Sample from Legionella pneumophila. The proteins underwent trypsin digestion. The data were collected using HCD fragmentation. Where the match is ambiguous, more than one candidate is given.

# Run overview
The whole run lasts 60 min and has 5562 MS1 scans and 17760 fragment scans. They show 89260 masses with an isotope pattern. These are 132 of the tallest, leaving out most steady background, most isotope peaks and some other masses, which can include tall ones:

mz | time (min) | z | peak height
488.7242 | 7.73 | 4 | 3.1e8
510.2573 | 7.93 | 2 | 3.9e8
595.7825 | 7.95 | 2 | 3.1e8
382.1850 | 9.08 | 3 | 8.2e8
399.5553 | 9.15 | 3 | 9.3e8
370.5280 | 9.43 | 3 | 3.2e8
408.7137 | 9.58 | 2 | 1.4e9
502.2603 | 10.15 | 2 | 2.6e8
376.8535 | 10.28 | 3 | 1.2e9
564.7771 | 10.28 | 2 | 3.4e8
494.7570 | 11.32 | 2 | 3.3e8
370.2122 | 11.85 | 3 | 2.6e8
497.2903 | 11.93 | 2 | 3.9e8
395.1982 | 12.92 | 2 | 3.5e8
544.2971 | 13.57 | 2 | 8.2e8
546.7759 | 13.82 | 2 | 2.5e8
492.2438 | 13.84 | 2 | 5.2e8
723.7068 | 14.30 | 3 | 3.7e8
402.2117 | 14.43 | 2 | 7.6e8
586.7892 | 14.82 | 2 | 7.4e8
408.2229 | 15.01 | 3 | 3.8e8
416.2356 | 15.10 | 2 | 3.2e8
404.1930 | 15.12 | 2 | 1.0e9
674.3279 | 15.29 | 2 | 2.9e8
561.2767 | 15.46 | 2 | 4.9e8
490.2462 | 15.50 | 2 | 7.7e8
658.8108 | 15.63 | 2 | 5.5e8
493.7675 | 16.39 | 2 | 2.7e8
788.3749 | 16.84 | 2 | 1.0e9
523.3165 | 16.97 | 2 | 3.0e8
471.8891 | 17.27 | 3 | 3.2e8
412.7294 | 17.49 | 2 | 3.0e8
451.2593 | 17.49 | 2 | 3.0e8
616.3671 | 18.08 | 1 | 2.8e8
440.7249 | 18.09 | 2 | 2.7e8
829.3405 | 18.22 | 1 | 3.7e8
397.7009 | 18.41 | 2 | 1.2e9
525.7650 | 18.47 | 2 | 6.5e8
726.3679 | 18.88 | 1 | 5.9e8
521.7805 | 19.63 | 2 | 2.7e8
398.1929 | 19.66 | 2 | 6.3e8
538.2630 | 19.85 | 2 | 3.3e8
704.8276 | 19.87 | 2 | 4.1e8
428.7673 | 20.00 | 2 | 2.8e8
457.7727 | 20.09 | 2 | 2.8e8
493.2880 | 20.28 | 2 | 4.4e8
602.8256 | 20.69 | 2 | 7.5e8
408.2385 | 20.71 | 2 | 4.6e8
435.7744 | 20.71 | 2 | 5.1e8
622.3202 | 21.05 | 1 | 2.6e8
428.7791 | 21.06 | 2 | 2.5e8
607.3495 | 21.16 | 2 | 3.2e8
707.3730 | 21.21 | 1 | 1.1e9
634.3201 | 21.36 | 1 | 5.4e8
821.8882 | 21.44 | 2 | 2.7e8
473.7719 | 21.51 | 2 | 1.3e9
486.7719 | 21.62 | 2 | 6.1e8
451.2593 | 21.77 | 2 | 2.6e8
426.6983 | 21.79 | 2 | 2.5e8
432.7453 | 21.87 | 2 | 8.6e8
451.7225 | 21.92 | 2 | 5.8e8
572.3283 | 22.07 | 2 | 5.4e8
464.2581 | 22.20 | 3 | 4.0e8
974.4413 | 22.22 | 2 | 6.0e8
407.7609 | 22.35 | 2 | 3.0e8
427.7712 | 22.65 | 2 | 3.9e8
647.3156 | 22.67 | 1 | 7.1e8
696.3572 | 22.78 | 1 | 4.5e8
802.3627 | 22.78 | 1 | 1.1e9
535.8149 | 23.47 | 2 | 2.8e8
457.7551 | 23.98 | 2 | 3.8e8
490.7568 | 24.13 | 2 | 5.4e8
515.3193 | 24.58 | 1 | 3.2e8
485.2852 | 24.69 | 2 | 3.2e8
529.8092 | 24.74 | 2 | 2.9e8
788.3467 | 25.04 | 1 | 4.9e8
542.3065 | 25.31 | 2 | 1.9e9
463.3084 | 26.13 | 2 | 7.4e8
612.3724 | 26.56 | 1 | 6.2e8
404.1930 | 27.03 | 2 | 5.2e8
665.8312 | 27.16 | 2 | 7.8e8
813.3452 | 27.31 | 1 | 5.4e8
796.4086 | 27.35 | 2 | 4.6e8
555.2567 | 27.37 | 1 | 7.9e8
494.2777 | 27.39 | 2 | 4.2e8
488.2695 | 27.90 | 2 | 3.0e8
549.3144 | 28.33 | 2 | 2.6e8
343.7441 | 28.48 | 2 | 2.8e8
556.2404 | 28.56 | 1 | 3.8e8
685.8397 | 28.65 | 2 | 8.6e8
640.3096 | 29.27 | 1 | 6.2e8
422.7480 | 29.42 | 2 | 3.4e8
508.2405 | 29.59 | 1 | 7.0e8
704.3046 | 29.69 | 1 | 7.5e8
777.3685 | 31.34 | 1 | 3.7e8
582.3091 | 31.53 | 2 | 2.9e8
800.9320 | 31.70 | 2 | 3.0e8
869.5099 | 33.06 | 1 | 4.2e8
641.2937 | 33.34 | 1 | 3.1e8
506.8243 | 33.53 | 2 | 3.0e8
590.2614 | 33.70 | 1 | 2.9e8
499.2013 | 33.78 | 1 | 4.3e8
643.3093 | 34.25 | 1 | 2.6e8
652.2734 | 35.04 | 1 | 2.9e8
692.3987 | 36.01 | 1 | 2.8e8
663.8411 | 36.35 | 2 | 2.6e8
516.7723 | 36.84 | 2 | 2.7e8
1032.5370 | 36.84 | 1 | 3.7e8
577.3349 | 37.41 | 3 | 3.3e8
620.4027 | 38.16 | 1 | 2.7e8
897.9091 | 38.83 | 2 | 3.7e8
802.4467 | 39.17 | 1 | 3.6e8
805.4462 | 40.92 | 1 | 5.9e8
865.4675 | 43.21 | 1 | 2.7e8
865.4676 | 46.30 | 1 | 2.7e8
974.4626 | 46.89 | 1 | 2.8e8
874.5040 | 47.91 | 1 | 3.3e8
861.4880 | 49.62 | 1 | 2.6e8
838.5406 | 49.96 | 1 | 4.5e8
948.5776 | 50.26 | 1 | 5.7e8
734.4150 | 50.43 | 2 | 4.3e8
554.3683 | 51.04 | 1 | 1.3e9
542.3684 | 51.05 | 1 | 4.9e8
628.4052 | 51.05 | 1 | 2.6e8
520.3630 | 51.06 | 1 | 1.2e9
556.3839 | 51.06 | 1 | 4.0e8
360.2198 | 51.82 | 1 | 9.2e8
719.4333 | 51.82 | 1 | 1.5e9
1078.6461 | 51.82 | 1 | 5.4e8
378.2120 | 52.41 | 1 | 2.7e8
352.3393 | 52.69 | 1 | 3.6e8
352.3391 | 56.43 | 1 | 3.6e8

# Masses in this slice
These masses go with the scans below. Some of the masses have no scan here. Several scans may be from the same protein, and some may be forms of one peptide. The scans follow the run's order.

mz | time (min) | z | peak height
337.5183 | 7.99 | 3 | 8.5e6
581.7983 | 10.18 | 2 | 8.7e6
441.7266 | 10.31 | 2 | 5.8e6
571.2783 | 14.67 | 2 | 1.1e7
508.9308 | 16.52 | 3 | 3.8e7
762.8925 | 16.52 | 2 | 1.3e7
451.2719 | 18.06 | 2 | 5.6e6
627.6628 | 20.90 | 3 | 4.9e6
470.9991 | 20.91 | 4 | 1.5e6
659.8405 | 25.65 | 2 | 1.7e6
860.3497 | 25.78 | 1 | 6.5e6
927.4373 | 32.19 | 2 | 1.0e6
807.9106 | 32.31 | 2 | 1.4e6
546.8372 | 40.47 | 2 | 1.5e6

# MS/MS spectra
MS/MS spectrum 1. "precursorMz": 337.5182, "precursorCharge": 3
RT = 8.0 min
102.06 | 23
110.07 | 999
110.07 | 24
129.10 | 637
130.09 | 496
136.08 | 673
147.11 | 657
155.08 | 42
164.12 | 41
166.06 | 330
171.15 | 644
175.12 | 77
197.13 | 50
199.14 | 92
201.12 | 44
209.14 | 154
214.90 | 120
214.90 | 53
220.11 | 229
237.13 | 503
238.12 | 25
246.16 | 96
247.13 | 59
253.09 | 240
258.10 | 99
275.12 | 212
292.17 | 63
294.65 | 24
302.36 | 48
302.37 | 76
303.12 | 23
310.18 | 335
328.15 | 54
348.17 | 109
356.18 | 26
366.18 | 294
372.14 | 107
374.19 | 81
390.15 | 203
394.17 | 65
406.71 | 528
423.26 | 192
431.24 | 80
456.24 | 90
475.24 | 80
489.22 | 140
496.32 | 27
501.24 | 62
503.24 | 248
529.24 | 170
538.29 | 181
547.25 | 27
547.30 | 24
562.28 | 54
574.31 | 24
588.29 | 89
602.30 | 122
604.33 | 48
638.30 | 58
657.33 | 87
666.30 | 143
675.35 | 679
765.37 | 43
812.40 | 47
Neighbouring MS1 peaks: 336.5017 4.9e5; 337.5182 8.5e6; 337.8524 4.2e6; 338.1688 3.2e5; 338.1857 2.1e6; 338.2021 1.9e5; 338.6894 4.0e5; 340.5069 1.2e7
Fragment matches:
147.11 y1 +K
310.18 y2 +Y
423.26 y3 +I
538.29 y4 +D
675.35 y5 +H
812.40 y6 +H
406.71 y6²⁺
456.24 y7²⁺ +V
199.14 b2 +VV
237.13 b4²⁺ +HH
588.29 b5 +D
294.65 b5²⁺
129.10 y1-H2O
130.09 y1-NH3
292.17 y2-H2O
657.33 y5-H2O
171.15 a2
247.13 internal-HH-CO
253.09 internal-HD
275.12 internal-HH
366.18 internal-HDI
374.19 internal-VHH
390.15 internal-HHD
489.22 internal-VHHD
503.24 internal-HHDI
529.24 internal-HDIY
110.07 imm(H)
136.08 imm(Y)
Likeliest peptide: VVHHDIYK
Certainty: almost certain
From: Large ribosomal subunit protein uL2 (rplB, Q5ZYP0)

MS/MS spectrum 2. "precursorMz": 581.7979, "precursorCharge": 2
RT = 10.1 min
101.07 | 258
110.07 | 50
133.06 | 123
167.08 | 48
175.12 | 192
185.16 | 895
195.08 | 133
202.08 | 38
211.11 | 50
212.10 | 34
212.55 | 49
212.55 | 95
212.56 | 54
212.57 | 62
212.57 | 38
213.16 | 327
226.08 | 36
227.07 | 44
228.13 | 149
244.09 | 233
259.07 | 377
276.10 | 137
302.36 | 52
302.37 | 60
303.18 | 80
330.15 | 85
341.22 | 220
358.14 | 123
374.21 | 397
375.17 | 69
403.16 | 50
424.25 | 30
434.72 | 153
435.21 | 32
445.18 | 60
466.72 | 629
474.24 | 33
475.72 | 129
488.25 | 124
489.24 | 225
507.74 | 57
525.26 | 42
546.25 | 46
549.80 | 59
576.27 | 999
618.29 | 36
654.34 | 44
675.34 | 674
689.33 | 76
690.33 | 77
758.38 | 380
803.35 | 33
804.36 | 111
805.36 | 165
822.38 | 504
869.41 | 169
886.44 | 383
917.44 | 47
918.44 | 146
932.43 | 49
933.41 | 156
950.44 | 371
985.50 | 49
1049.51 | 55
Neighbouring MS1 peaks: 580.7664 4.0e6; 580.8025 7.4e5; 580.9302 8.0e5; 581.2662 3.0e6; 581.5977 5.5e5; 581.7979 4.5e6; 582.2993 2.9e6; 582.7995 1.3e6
Fragment matches:
175.12 y1 +R
303.18 y2 +Q
374.21 y3 +A
489.24 y4 +D
576.27 y5 +S
675.34 y6 +V
822.38 y7 +M(ox)
950.44 y8 +Q
475.72 y8²⁺
1049.51 y9 +V
525.26 y9²⁺
213.16 b2 +IV
341.22 b3 +Q
488.25 b4 +M(ox)
758.38 y7-CH4SO
805.36 y7-NH3
886.44 y8-CH4SO
932.43 y8-H2O
933.41 y8-NH3
466.72 y8-H2O²⁺
985.50 y9-CH4SO
424.25 b4-CH4SO
185.16 a2
549.80 parent-CH4SO²⁺
228.13 internal-VQ
276.10 internal-QM(ox)
375.17 internal-VQM(ox)
474.24 internal-VQM(ox)V
101.07 imm(Q)
Likeliest peptide: IVQM(ox)VSDAQR
Certainty: almost certain
From: Copper-translocating P-type ATPase (JBJ86_02735, A0AAN5PH97)

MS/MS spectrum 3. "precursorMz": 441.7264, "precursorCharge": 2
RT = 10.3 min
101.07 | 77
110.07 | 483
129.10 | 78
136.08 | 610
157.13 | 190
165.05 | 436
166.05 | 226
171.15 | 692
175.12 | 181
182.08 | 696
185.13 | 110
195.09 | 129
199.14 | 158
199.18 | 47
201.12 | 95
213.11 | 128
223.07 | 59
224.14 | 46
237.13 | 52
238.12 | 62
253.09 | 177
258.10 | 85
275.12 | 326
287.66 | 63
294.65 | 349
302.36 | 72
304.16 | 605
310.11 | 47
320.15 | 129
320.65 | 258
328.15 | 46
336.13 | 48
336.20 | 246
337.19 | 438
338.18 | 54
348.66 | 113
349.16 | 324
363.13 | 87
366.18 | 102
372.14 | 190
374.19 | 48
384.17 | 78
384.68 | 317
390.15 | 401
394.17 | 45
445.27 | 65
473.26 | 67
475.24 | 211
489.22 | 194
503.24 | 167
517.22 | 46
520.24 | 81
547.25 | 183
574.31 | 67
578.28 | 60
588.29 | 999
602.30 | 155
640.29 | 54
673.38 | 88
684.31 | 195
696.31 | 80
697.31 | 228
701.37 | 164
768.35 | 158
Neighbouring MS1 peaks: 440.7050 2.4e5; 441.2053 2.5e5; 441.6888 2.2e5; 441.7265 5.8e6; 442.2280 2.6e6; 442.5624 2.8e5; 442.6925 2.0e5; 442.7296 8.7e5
Against scan 1, the neutral mass is about 128.09 Da lighter. Recurring here: that scan's b2, b4²⁺, b5 and b5²⁺. Shifted by that mass: scan 1's y2 to 182.08 (y1 here), y5 to 547.25 (y4 here), y6 to 684.31 (y5 here).
Fragment matches:
182.08 y1 +Y
547.25 y4 +HDI
684.31 y5 +H
199.14 b2 +VV
336.20 b3 +H
473.26 b4 +H
237.13 b4²⁺
588.29 b5 +D
294.65 b5²⁺
701.37 b6 +I
171.15 a2
445.27 a4
673.38 a6
366.18 internal-HDI
374.19 internal-VHH
390.15 internal-HHD
489.22 internal-VHHD
503.24 internal-HHDI
110.07 imm(H)
136.08 imm(Y)
Likeliest peptide: VVHHDIY
Certainty: highly likely
From: Large ribosomal subunit protein uL2 (rplB, Q5ZYP0)

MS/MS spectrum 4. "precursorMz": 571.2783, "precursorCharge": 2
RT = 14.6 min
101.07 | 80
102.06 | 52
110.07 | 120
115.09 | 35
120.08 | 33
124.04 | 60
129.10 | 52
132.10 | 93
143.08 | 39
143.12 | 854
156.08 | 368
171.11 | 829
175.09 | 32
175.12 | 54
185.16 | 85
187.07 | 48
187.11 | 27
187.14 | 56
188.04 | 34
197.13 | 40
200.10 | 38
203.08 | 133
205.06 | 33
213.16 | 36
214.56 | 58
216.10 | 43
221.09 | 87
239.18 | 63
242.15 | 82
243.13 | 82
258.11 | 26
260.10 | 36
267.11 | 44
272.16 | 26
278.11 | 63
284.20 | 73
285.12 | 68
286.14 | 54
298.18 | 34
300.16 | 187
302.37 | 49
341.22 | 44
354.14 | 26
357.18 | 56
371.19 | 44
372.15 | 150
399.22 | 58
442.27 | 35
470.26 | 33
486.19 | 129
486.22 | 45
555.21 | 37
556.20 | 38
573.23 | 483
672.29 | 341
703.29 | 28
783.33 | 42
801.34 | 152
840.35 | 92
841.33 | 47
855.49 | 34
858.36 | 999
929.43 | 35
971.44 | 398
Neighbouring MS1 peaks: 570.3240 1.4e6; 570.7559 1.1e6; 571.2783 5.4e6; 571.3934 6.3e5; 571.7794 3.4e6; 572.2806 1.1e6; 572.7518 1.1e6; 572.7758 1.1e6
Fragment matches:
156.08 y1 +H
285.12 y2 +E
372.15 y3 +S
486.19 y4 +N
573.23 y5 +S
672.29 y6 +V
801.34 y7 +E
858.36 y8 +G
971.44 y9 +I
486.22 y9²⁺
171.11 b2 +AV
284.20 b3 +I
341.22 b4 +G
470.26 b5 +E
267.11 y2-H2O
354.14 y3-H2O
555.21 y5-H2O
556.20 y5-NH3
278.11 y5-H2O²⁺
783.33 y7-H2O
840.35 y8-H2O
841.33 y8-NH3
143.12 a2
442.27 a5
185.16 internal-VI-CO
187.07 internal-GE
187.11 internal-VS
213.16 internal-VI
286.14 internal-GEV
300.16 internal-IGE
399.22 internal-VIGE
102.06 imm(E)
110.07 imm(H)
Likeliest peptide: AVIGEVSNSEH
Certainty: almost certain
From: Large ribosomal subunit protein uL2 (rplB, Q5ZYP0)

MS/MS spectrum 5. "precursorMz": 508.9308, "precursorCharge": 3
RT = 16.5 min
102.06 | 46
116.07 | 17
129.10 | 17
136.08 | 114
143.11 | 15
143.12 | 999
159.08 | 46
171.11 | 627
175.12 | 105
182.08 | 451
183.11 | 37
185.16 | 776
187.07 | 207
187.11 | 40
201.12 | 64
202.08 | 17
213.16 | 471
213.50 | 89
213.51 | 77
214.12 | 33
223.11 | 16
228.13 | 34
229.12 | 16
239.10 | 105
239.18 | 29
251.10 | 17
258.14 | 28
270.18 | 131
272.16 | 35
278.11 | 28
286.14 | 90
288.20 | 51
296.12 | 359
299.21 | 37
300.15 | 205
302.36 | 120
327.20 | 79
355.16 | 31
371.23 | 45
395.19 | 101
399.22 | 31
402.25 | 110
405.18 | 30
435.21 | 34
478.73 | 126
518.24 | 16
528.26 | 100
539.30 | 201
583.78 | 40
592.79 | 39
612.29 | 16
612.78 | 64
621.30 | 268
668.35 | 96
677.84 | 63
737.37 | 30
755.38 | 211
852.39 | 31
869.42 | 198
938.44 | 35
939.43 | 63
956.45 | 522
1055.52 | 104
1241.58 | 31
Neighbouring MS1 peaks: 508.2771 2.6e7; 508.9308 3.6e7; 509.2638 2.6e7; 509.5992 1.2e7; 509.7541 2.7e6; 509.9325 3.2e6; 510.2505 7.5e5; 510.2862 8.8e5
Against scan 4, the neutral mass is about 383.23 Da heavier. Shared peaks include that scan's b2. Moved by the same mass: scan 4's y1 to 539.30 (y4 here), y2 to 668.35 (y5 here), y3 to 755.38 (y6 here), y4 to 869.42 (y7 here), y5 to 956.45 (y8 here).
Fragment matches:
175.12 y1 +R
288.20 y2 +L
402.25 y3 +N
539.30 y4 +H
668.35 y5 +E
755.38 y6 +S
869.42 y7 +N
435.21 y7²⁺
956.45 y8 +S
478.73 y8²⁺
1055.52 y9 +V
528.26 y9²⁺
592.79 y10²⁺ +E
1241.58 y11 +G
621.30 y11²⁺
677.84 y12²⁺ +I
171.11 b2 +AV
737.37 y6-H2O
852.39 y7-NH3
938.44 y8-H2O
939.43 y8-NH3
583.78 y10-H2O²⁺
612.29 y11-H2O²⁺
612.78 y11-NH3²⁺
143.12 a2
159.08 internal-GE-CO
185.16 internal-VI-CO
187.07 internal-GE
187.11 internal-VS
201.12 internal-EV-CO
202.08 internal-SN
213.16 internal-VI
228.13 internal-NL
229.12 internal-EV
270.18 internal-VIG
286.14 internal-GEV
300.15 internal-IGE
399.22 internal-VIGE
102.06 imm(E)
Likeliest peptide: AVIGEVSNSEHNLR
Certainty: almost certain
From: Large ribosomal subunit protein uL2 (rplB, Q5ZYP0)

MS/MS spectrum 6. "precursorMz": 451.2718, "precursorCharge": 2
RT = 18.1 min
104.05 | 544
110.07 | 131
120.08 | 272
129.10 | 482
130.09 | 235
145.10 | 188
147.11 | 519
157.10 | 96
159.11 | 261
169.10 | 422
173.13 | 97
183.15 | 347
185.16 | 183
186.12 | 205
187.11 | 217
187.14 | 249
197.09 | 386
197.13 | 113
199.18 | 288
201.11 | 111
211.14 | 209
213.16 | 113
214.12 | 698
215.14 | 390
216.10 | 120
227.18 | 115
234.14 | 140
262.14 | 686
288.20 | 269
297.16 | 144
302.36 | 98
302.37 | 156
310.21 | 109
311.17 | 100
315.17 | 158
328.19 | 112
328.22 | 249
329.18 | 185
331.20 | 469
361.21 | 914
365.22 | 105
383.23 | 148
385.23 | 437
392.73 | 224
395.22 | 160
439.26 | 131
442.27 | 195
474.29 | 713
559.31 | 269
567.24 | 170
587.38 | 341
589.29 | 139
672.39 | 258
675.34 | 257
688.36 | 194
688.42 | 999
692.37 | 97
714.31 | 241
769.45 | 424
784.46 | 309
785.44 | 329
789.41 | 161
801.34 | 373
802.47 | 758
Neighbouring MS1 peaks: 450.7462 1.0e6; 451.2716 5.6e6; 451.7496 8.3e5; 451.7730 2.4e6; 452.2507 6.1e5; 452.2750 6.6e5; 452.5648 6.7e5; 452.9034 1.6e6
Fragment matches:
147.11 y1 +K
262.14 y2 +D
361.21 y3 +V
474.29 y4 +I
587.38 y5 +L
688.42 y6 +T
802.47 y7 +N
214.12 b2 +VN
315.17 b3 +T
129.10 y1-H2O
130.09 y1-NH3
784.46 y7-H2O
785.44 y7-NH3
392.73 y7-H2O²⁺
197.09 b2-NH3
297.16 b3-H2O
186.12 a2
442.27 parent-H2O²⁺
185.16 internal-IV-CO
187.14 internal-TL-CO
197.13 internal-TL-H2O
199.18 internal-LI-CO
213.16 internal-IV
215.14 internal-TL
216.10 internal-NT
227.18 internal-LI
310.21 internal-TLI-H2O
311.17 internal-NTL-H2O
328.19 internal-IVD
328.22 internal-TLI
329.18 internal-NTL
Likeliest peptide: VNTLIVDK
Certainty: almost certain
From: Copper-translocating P-type ATPase (JBJ86_02735, A0AAN5PH97)

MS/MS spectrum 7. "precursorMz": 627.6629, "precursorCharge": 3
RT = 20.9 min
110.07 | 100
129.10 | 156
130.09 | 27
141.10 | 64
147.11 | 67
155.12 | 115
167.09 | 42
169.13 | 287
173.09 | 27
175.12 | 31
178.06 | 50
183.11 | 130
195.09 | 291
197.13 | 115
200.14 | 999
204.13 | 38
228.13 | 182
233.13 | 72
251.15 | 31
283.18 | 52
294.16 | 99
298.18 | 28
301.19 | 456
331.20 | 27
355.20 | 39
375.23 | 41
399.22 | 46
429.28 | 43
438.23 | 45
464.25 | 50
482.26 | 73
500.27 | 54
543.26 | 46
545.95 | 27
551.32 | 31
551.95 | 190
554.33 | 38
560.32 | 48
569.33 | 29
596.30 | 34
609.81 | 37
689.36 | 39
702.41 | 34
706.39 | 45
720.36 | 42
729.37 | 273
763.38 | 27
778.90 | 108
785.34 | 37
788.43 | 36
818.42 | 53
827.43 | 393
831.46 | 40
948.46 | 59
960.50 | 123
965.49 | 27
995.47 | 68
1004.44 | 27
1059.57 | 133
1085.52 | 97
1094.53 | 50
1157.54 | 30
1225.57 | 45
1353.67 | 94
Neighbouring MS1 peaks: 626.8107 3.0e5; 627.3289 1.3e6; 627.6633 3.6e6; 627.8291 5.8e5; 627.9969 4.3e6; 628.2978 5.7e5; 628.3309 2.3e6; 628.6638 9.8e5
Fragment matches:
147.11 y1 +K
204.13 y2 +G
301.19 y3 +P
429.28 y4 +K
560.32 y5 +M
689.36 y6 +E
788.43 y7 +V
948.46 y8 +C(cam)
1085.52 y9 +H
543.26 y9²⁺
729.37 y13²⁺
778.90 y14²⁺ +V
827.43 y15²⁺ +P
551.95 y15³⁺
228.13 b2 +NI
129.10 y1-H2O
130.09 y1-NH3
283.18 y3-H2O
720.36 y13-H2O²⁺
818.42 y15-H2O²⁺
464.25 b5-NH3
200.14 a2
169.13 internal-PV-CO
197.13 internal-PV
251.15 internal-IH
355.20 internal-PVGT
569.33 internal-PVGTTI
110.07 imm(H)
Likeliest peptide: NIPVGTTIHC(cam)VEMKPGK
Certainty: almost certain
From: Large ribosomal subunit protein uL2 (rplB, Q5ZYP0)

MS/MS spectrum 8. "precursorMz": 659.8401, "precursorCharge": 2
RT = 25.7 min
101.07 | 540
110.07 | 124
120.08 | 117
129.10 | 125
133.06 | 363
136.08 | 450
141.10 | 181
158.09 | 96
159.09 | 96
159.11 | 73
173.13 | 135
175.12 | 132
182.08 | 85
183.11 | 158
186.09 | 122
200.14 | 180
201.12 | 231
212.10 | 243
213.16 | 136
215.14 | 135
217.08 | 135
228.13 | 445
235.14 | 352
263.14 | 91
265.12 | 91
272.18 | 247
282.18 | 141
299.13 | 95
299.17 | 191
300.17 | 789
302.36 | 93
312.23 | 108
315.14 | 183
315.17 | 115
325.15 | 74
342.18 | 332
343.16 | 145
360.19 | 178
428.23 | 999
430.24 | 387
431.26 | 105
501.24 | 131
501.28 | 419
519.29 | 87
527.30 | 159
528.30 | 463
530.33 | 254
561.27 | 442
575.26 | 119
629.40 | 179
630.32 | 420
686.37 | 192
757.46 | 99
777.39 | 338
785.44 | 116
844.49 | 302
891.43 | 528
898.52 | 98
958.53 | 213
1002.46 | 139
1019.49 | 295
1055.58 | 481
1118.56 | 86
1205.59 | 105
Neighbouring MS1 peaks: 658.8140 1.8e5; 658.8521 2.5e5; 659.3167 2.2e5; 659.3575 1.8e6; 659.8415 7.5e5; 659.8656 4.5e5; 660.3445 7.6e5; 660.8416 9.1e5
Fragment matches:
175.12 y1 +R
430.24 y4 +PTG
501.28 y5 +A
630.32 y6 +E
777.39 y7 +F
891.43 y8 +N
1019.49 y9 +Q
1118.56 y10 +V
1205.59 y11 +S
201.12 b2 +IS
158.09 y1-NH3
1002.46 y9-NH3
501.24 y9-H2O²⁺
183.11 b2-H2O
282.18 b3-H2O
173.13 a2
315.17 internal-SVQ
342.18 internal-VQN
101.07 imm(Q)
120.08 imm(F)
Likeliest peptide: ISVQNFEAPTGR
Certainty: almost certain
From: Copper-translocating P-type ATPase (JBJ86_02735, A0AAN5PH97)

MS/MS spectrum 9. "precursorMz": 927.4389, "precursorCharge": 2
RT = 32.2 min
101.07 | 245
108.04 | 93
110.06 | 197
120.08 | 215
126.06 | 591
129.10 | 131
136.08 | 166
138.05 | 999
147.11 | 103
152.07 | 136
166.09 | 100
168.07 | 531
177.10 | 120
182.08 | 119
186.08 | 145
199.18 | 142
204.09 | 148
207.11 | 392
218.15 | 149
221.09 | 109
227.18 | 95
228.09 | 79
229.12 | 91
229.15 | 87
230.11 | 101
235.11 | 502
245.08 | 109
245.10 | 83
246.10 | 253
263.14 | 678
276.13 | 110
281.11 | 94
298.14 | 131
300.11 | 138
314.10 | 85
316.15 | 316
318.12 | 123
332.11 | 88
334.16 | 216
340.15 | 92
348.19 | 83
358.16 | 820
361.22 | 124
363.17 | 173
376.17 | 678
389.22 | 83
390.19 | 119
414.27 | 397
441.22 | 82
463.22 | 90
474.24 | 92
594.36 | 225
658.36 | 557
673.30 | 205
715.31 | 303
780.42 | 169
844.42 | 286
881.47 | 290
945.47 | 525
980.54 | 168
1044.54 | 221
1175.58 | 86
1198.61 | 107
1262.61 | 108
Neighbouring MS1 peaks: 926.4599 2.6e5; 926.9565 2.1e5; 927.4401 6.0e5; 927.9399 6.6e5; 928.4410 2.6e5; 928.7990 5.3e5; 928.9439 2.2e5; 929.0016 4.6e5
Fragment matches:
147.11 y1 +K
218.15 y2 +A
414.27 y4 +PV
658.36 y6 +PM(ox)
844.42 y8 +GE
945.47 y9 +T
1044.54 y10 +V
1175.58 y11 +M
1262.61 y12 +S
235.11 b2 +SF
348.19 b3 +I
463.22 b4 +D
129.10 y1-H2O
594.36 y6-CH4SO
780.42 y8-CH4SO
881.47 y9-CH4SO
980.54 y10-CH4SO
1198.61 y12-CH4SO
207.11 a2
314.10 internal-DES-H2O
332.11 internal-DES
340.15 internal-IDE-H2O
358.16 internal-IDE
441.22 internal-PM(ox)PV
120.08 imm(F)
Likeliest peptide: SFIDESMVTGEPM(ox)PVAK
Certainty: almost certain
From: Copper-translocating P-type ATPase (JBJ86_02735, A0AAN5PH97)

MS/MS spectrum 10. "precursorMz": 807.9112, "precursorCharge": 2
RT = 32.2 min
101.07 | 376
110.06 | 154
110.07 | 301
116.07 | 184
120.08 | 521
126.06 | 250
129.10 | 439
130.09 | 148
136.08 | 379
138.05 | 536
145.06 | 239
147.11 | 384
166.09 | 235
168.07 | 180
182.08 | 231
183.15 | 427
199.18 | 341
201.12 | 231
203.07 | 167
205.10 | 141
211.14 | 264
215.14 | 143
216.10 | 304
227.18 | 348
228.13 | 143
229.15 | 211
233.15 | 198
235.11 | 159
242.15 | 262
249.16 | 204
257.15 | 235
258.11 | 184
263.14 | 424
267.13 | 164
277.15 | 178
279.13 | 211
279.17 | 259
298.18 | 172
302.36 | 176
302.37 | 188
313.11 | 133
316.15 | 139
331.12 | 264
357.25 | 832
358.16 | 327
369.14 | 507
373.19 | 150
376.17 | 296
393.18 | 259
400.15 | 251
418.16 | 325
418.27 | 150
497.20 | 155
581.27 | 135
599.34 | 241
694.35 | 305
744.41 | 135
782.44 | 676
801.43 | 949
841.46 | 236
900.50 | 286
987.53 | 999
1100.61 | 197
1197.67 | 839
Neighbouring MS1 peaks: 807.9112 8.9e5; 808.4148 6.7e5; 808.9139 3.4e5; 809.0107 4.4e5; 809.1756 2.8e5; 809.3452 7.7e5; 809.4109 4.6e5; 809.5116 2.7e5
Fragment matches:
147.11 y1 +K
357.25 y3 +PL
744.41 y6 +NC(cam)L
801.43 y7 +G
900.50 y8 +V
987.53 y9 +S
1100.61 y10 +I
1197.67 y11 +P
599.34 y11²⁺
145.06 b2 +SG
216.10 b3 +A
331.12 b4 +D
418.16 b5 +S
129.10 y1-H2O
130.09 y1-NH3
313.11 b4-H2O
400.15 b5-H2O
497.20 b6-H2O
298.18 internal-SPI
Likeliest peptide: SGADSPISVGNC(cam)LPLK
Certainty: almost certain
From: Large ribosomal subunit protein uL2 (rplB, Q5ZYP0)

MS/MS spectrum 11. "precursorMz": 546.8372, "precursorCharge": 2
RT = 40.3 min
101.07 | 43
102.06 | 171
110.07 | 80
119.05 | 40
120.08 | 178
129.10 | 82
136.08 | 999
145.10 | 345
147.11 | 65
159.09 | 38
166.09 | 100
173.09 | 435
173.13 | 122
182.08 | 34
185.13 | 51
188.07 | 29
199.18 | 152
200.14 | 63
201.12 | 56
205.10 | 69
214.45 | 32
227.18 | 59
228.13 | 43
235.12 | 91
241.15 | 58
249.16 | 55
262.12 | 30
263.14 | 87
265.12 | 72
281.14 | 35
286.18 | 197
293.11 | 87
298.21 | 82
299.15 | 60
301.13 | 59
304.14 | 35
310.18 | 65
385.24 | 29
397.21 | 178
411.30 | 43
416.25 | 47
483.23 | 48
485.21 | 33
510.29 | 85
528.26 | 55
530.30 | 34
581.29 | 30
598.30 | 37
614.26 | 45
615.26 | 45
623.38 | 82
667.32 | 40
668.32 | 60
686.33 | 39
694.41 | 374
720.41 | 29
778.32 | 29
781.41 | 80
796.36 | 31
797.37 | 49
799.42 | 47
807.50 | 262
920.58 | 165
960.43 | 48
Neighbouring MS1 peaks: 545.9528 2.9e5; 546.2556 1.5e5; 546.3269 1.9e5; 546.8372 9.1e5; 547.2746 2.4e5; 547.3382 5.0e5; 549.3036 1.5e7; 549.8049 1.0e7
Fragment matches:
147.11 y1 +K
310.18 y2 +Y
397.21 y3 +S
510.29 y4 +I
623.38 y5 +L
694.41 y6 +A
807.50 y7 +I
920.58 y8 +L
173.09 b2 +TA
286.18 b3 +L
129.10 y1-H2O
145.10 a2
173.13 internal-IS-CO
185.13 internal-AL
199.18 internal-LI-CO
201.12 internal-IS
227.18 internal-LI
298.21 internal-ALI
385.24 internal-ALIS
411.30 internal-LIAL
136.08 imm(Y)
Likeliest peptide: TALIALISYK
Certainty: almost certain
From: Large ribosomal subunit protein uL2 (rplB, Q5ZYP0)

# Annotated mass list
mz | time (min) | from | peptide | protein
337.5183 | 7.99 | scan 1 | VVHHDIYK | rplB
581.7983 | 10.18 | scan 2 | IVQM(ox)VSDAQR | Copper-translocating P-type ATPase (A0AAN5PH97)
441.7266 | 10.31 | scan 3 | VVHHDIY | rplB
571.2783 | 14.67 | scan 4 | AVIGEVSNSEH | rplB
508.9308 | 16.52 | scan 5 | AVIGEVSNSEHNLR | rplB
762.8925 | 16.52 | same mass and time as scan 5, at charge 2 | AVIGEVSNSEHNLR | rplB
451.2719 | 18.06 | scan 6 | VNTLIVDK | Copper-translocating P-type ATPase (A0AAN5PH97)
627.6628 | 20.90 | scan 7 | NIPVGTTIHC(cam)VEMKPGK | rplB
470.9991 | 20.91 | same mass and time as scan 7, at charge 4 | NIPVGTTIHC(cam)VEMKPGK | rplB
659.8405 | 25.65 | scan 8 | ISVQNFEAPTGR | Copper-translocating P-type ATPase (A0AAN5PH97)
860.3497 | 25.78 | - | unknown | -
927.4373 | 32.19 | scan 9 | SFIDESMVTGEPM(ox)PVAK | Copper-translocating P-type ATPase (A0AAN5PH97)
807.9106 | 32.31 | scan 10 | SGADSPISVGNC(cam)LPLK | rplB
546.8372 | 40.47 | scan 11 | TALIALISYK | rplB

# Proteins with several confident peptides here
- Scans 1, 3, 4, 5, 7, 10 and 11: 7 peptides of Large ribosomal subunit protein uL2 (rplB, Q5ZYP0). These scans cover residues 19-26, 88-97, 118-150 and 190-203 of its 275 residues.
- Scans 2, 6, 8 and 9: 4 peptides of Copper-translocating P-type ATPase (JBJ86_02735, A0AAN5PH97). These scans cover residues 267-283, 316-325, 418-425 and 481-492 of its 735 residues.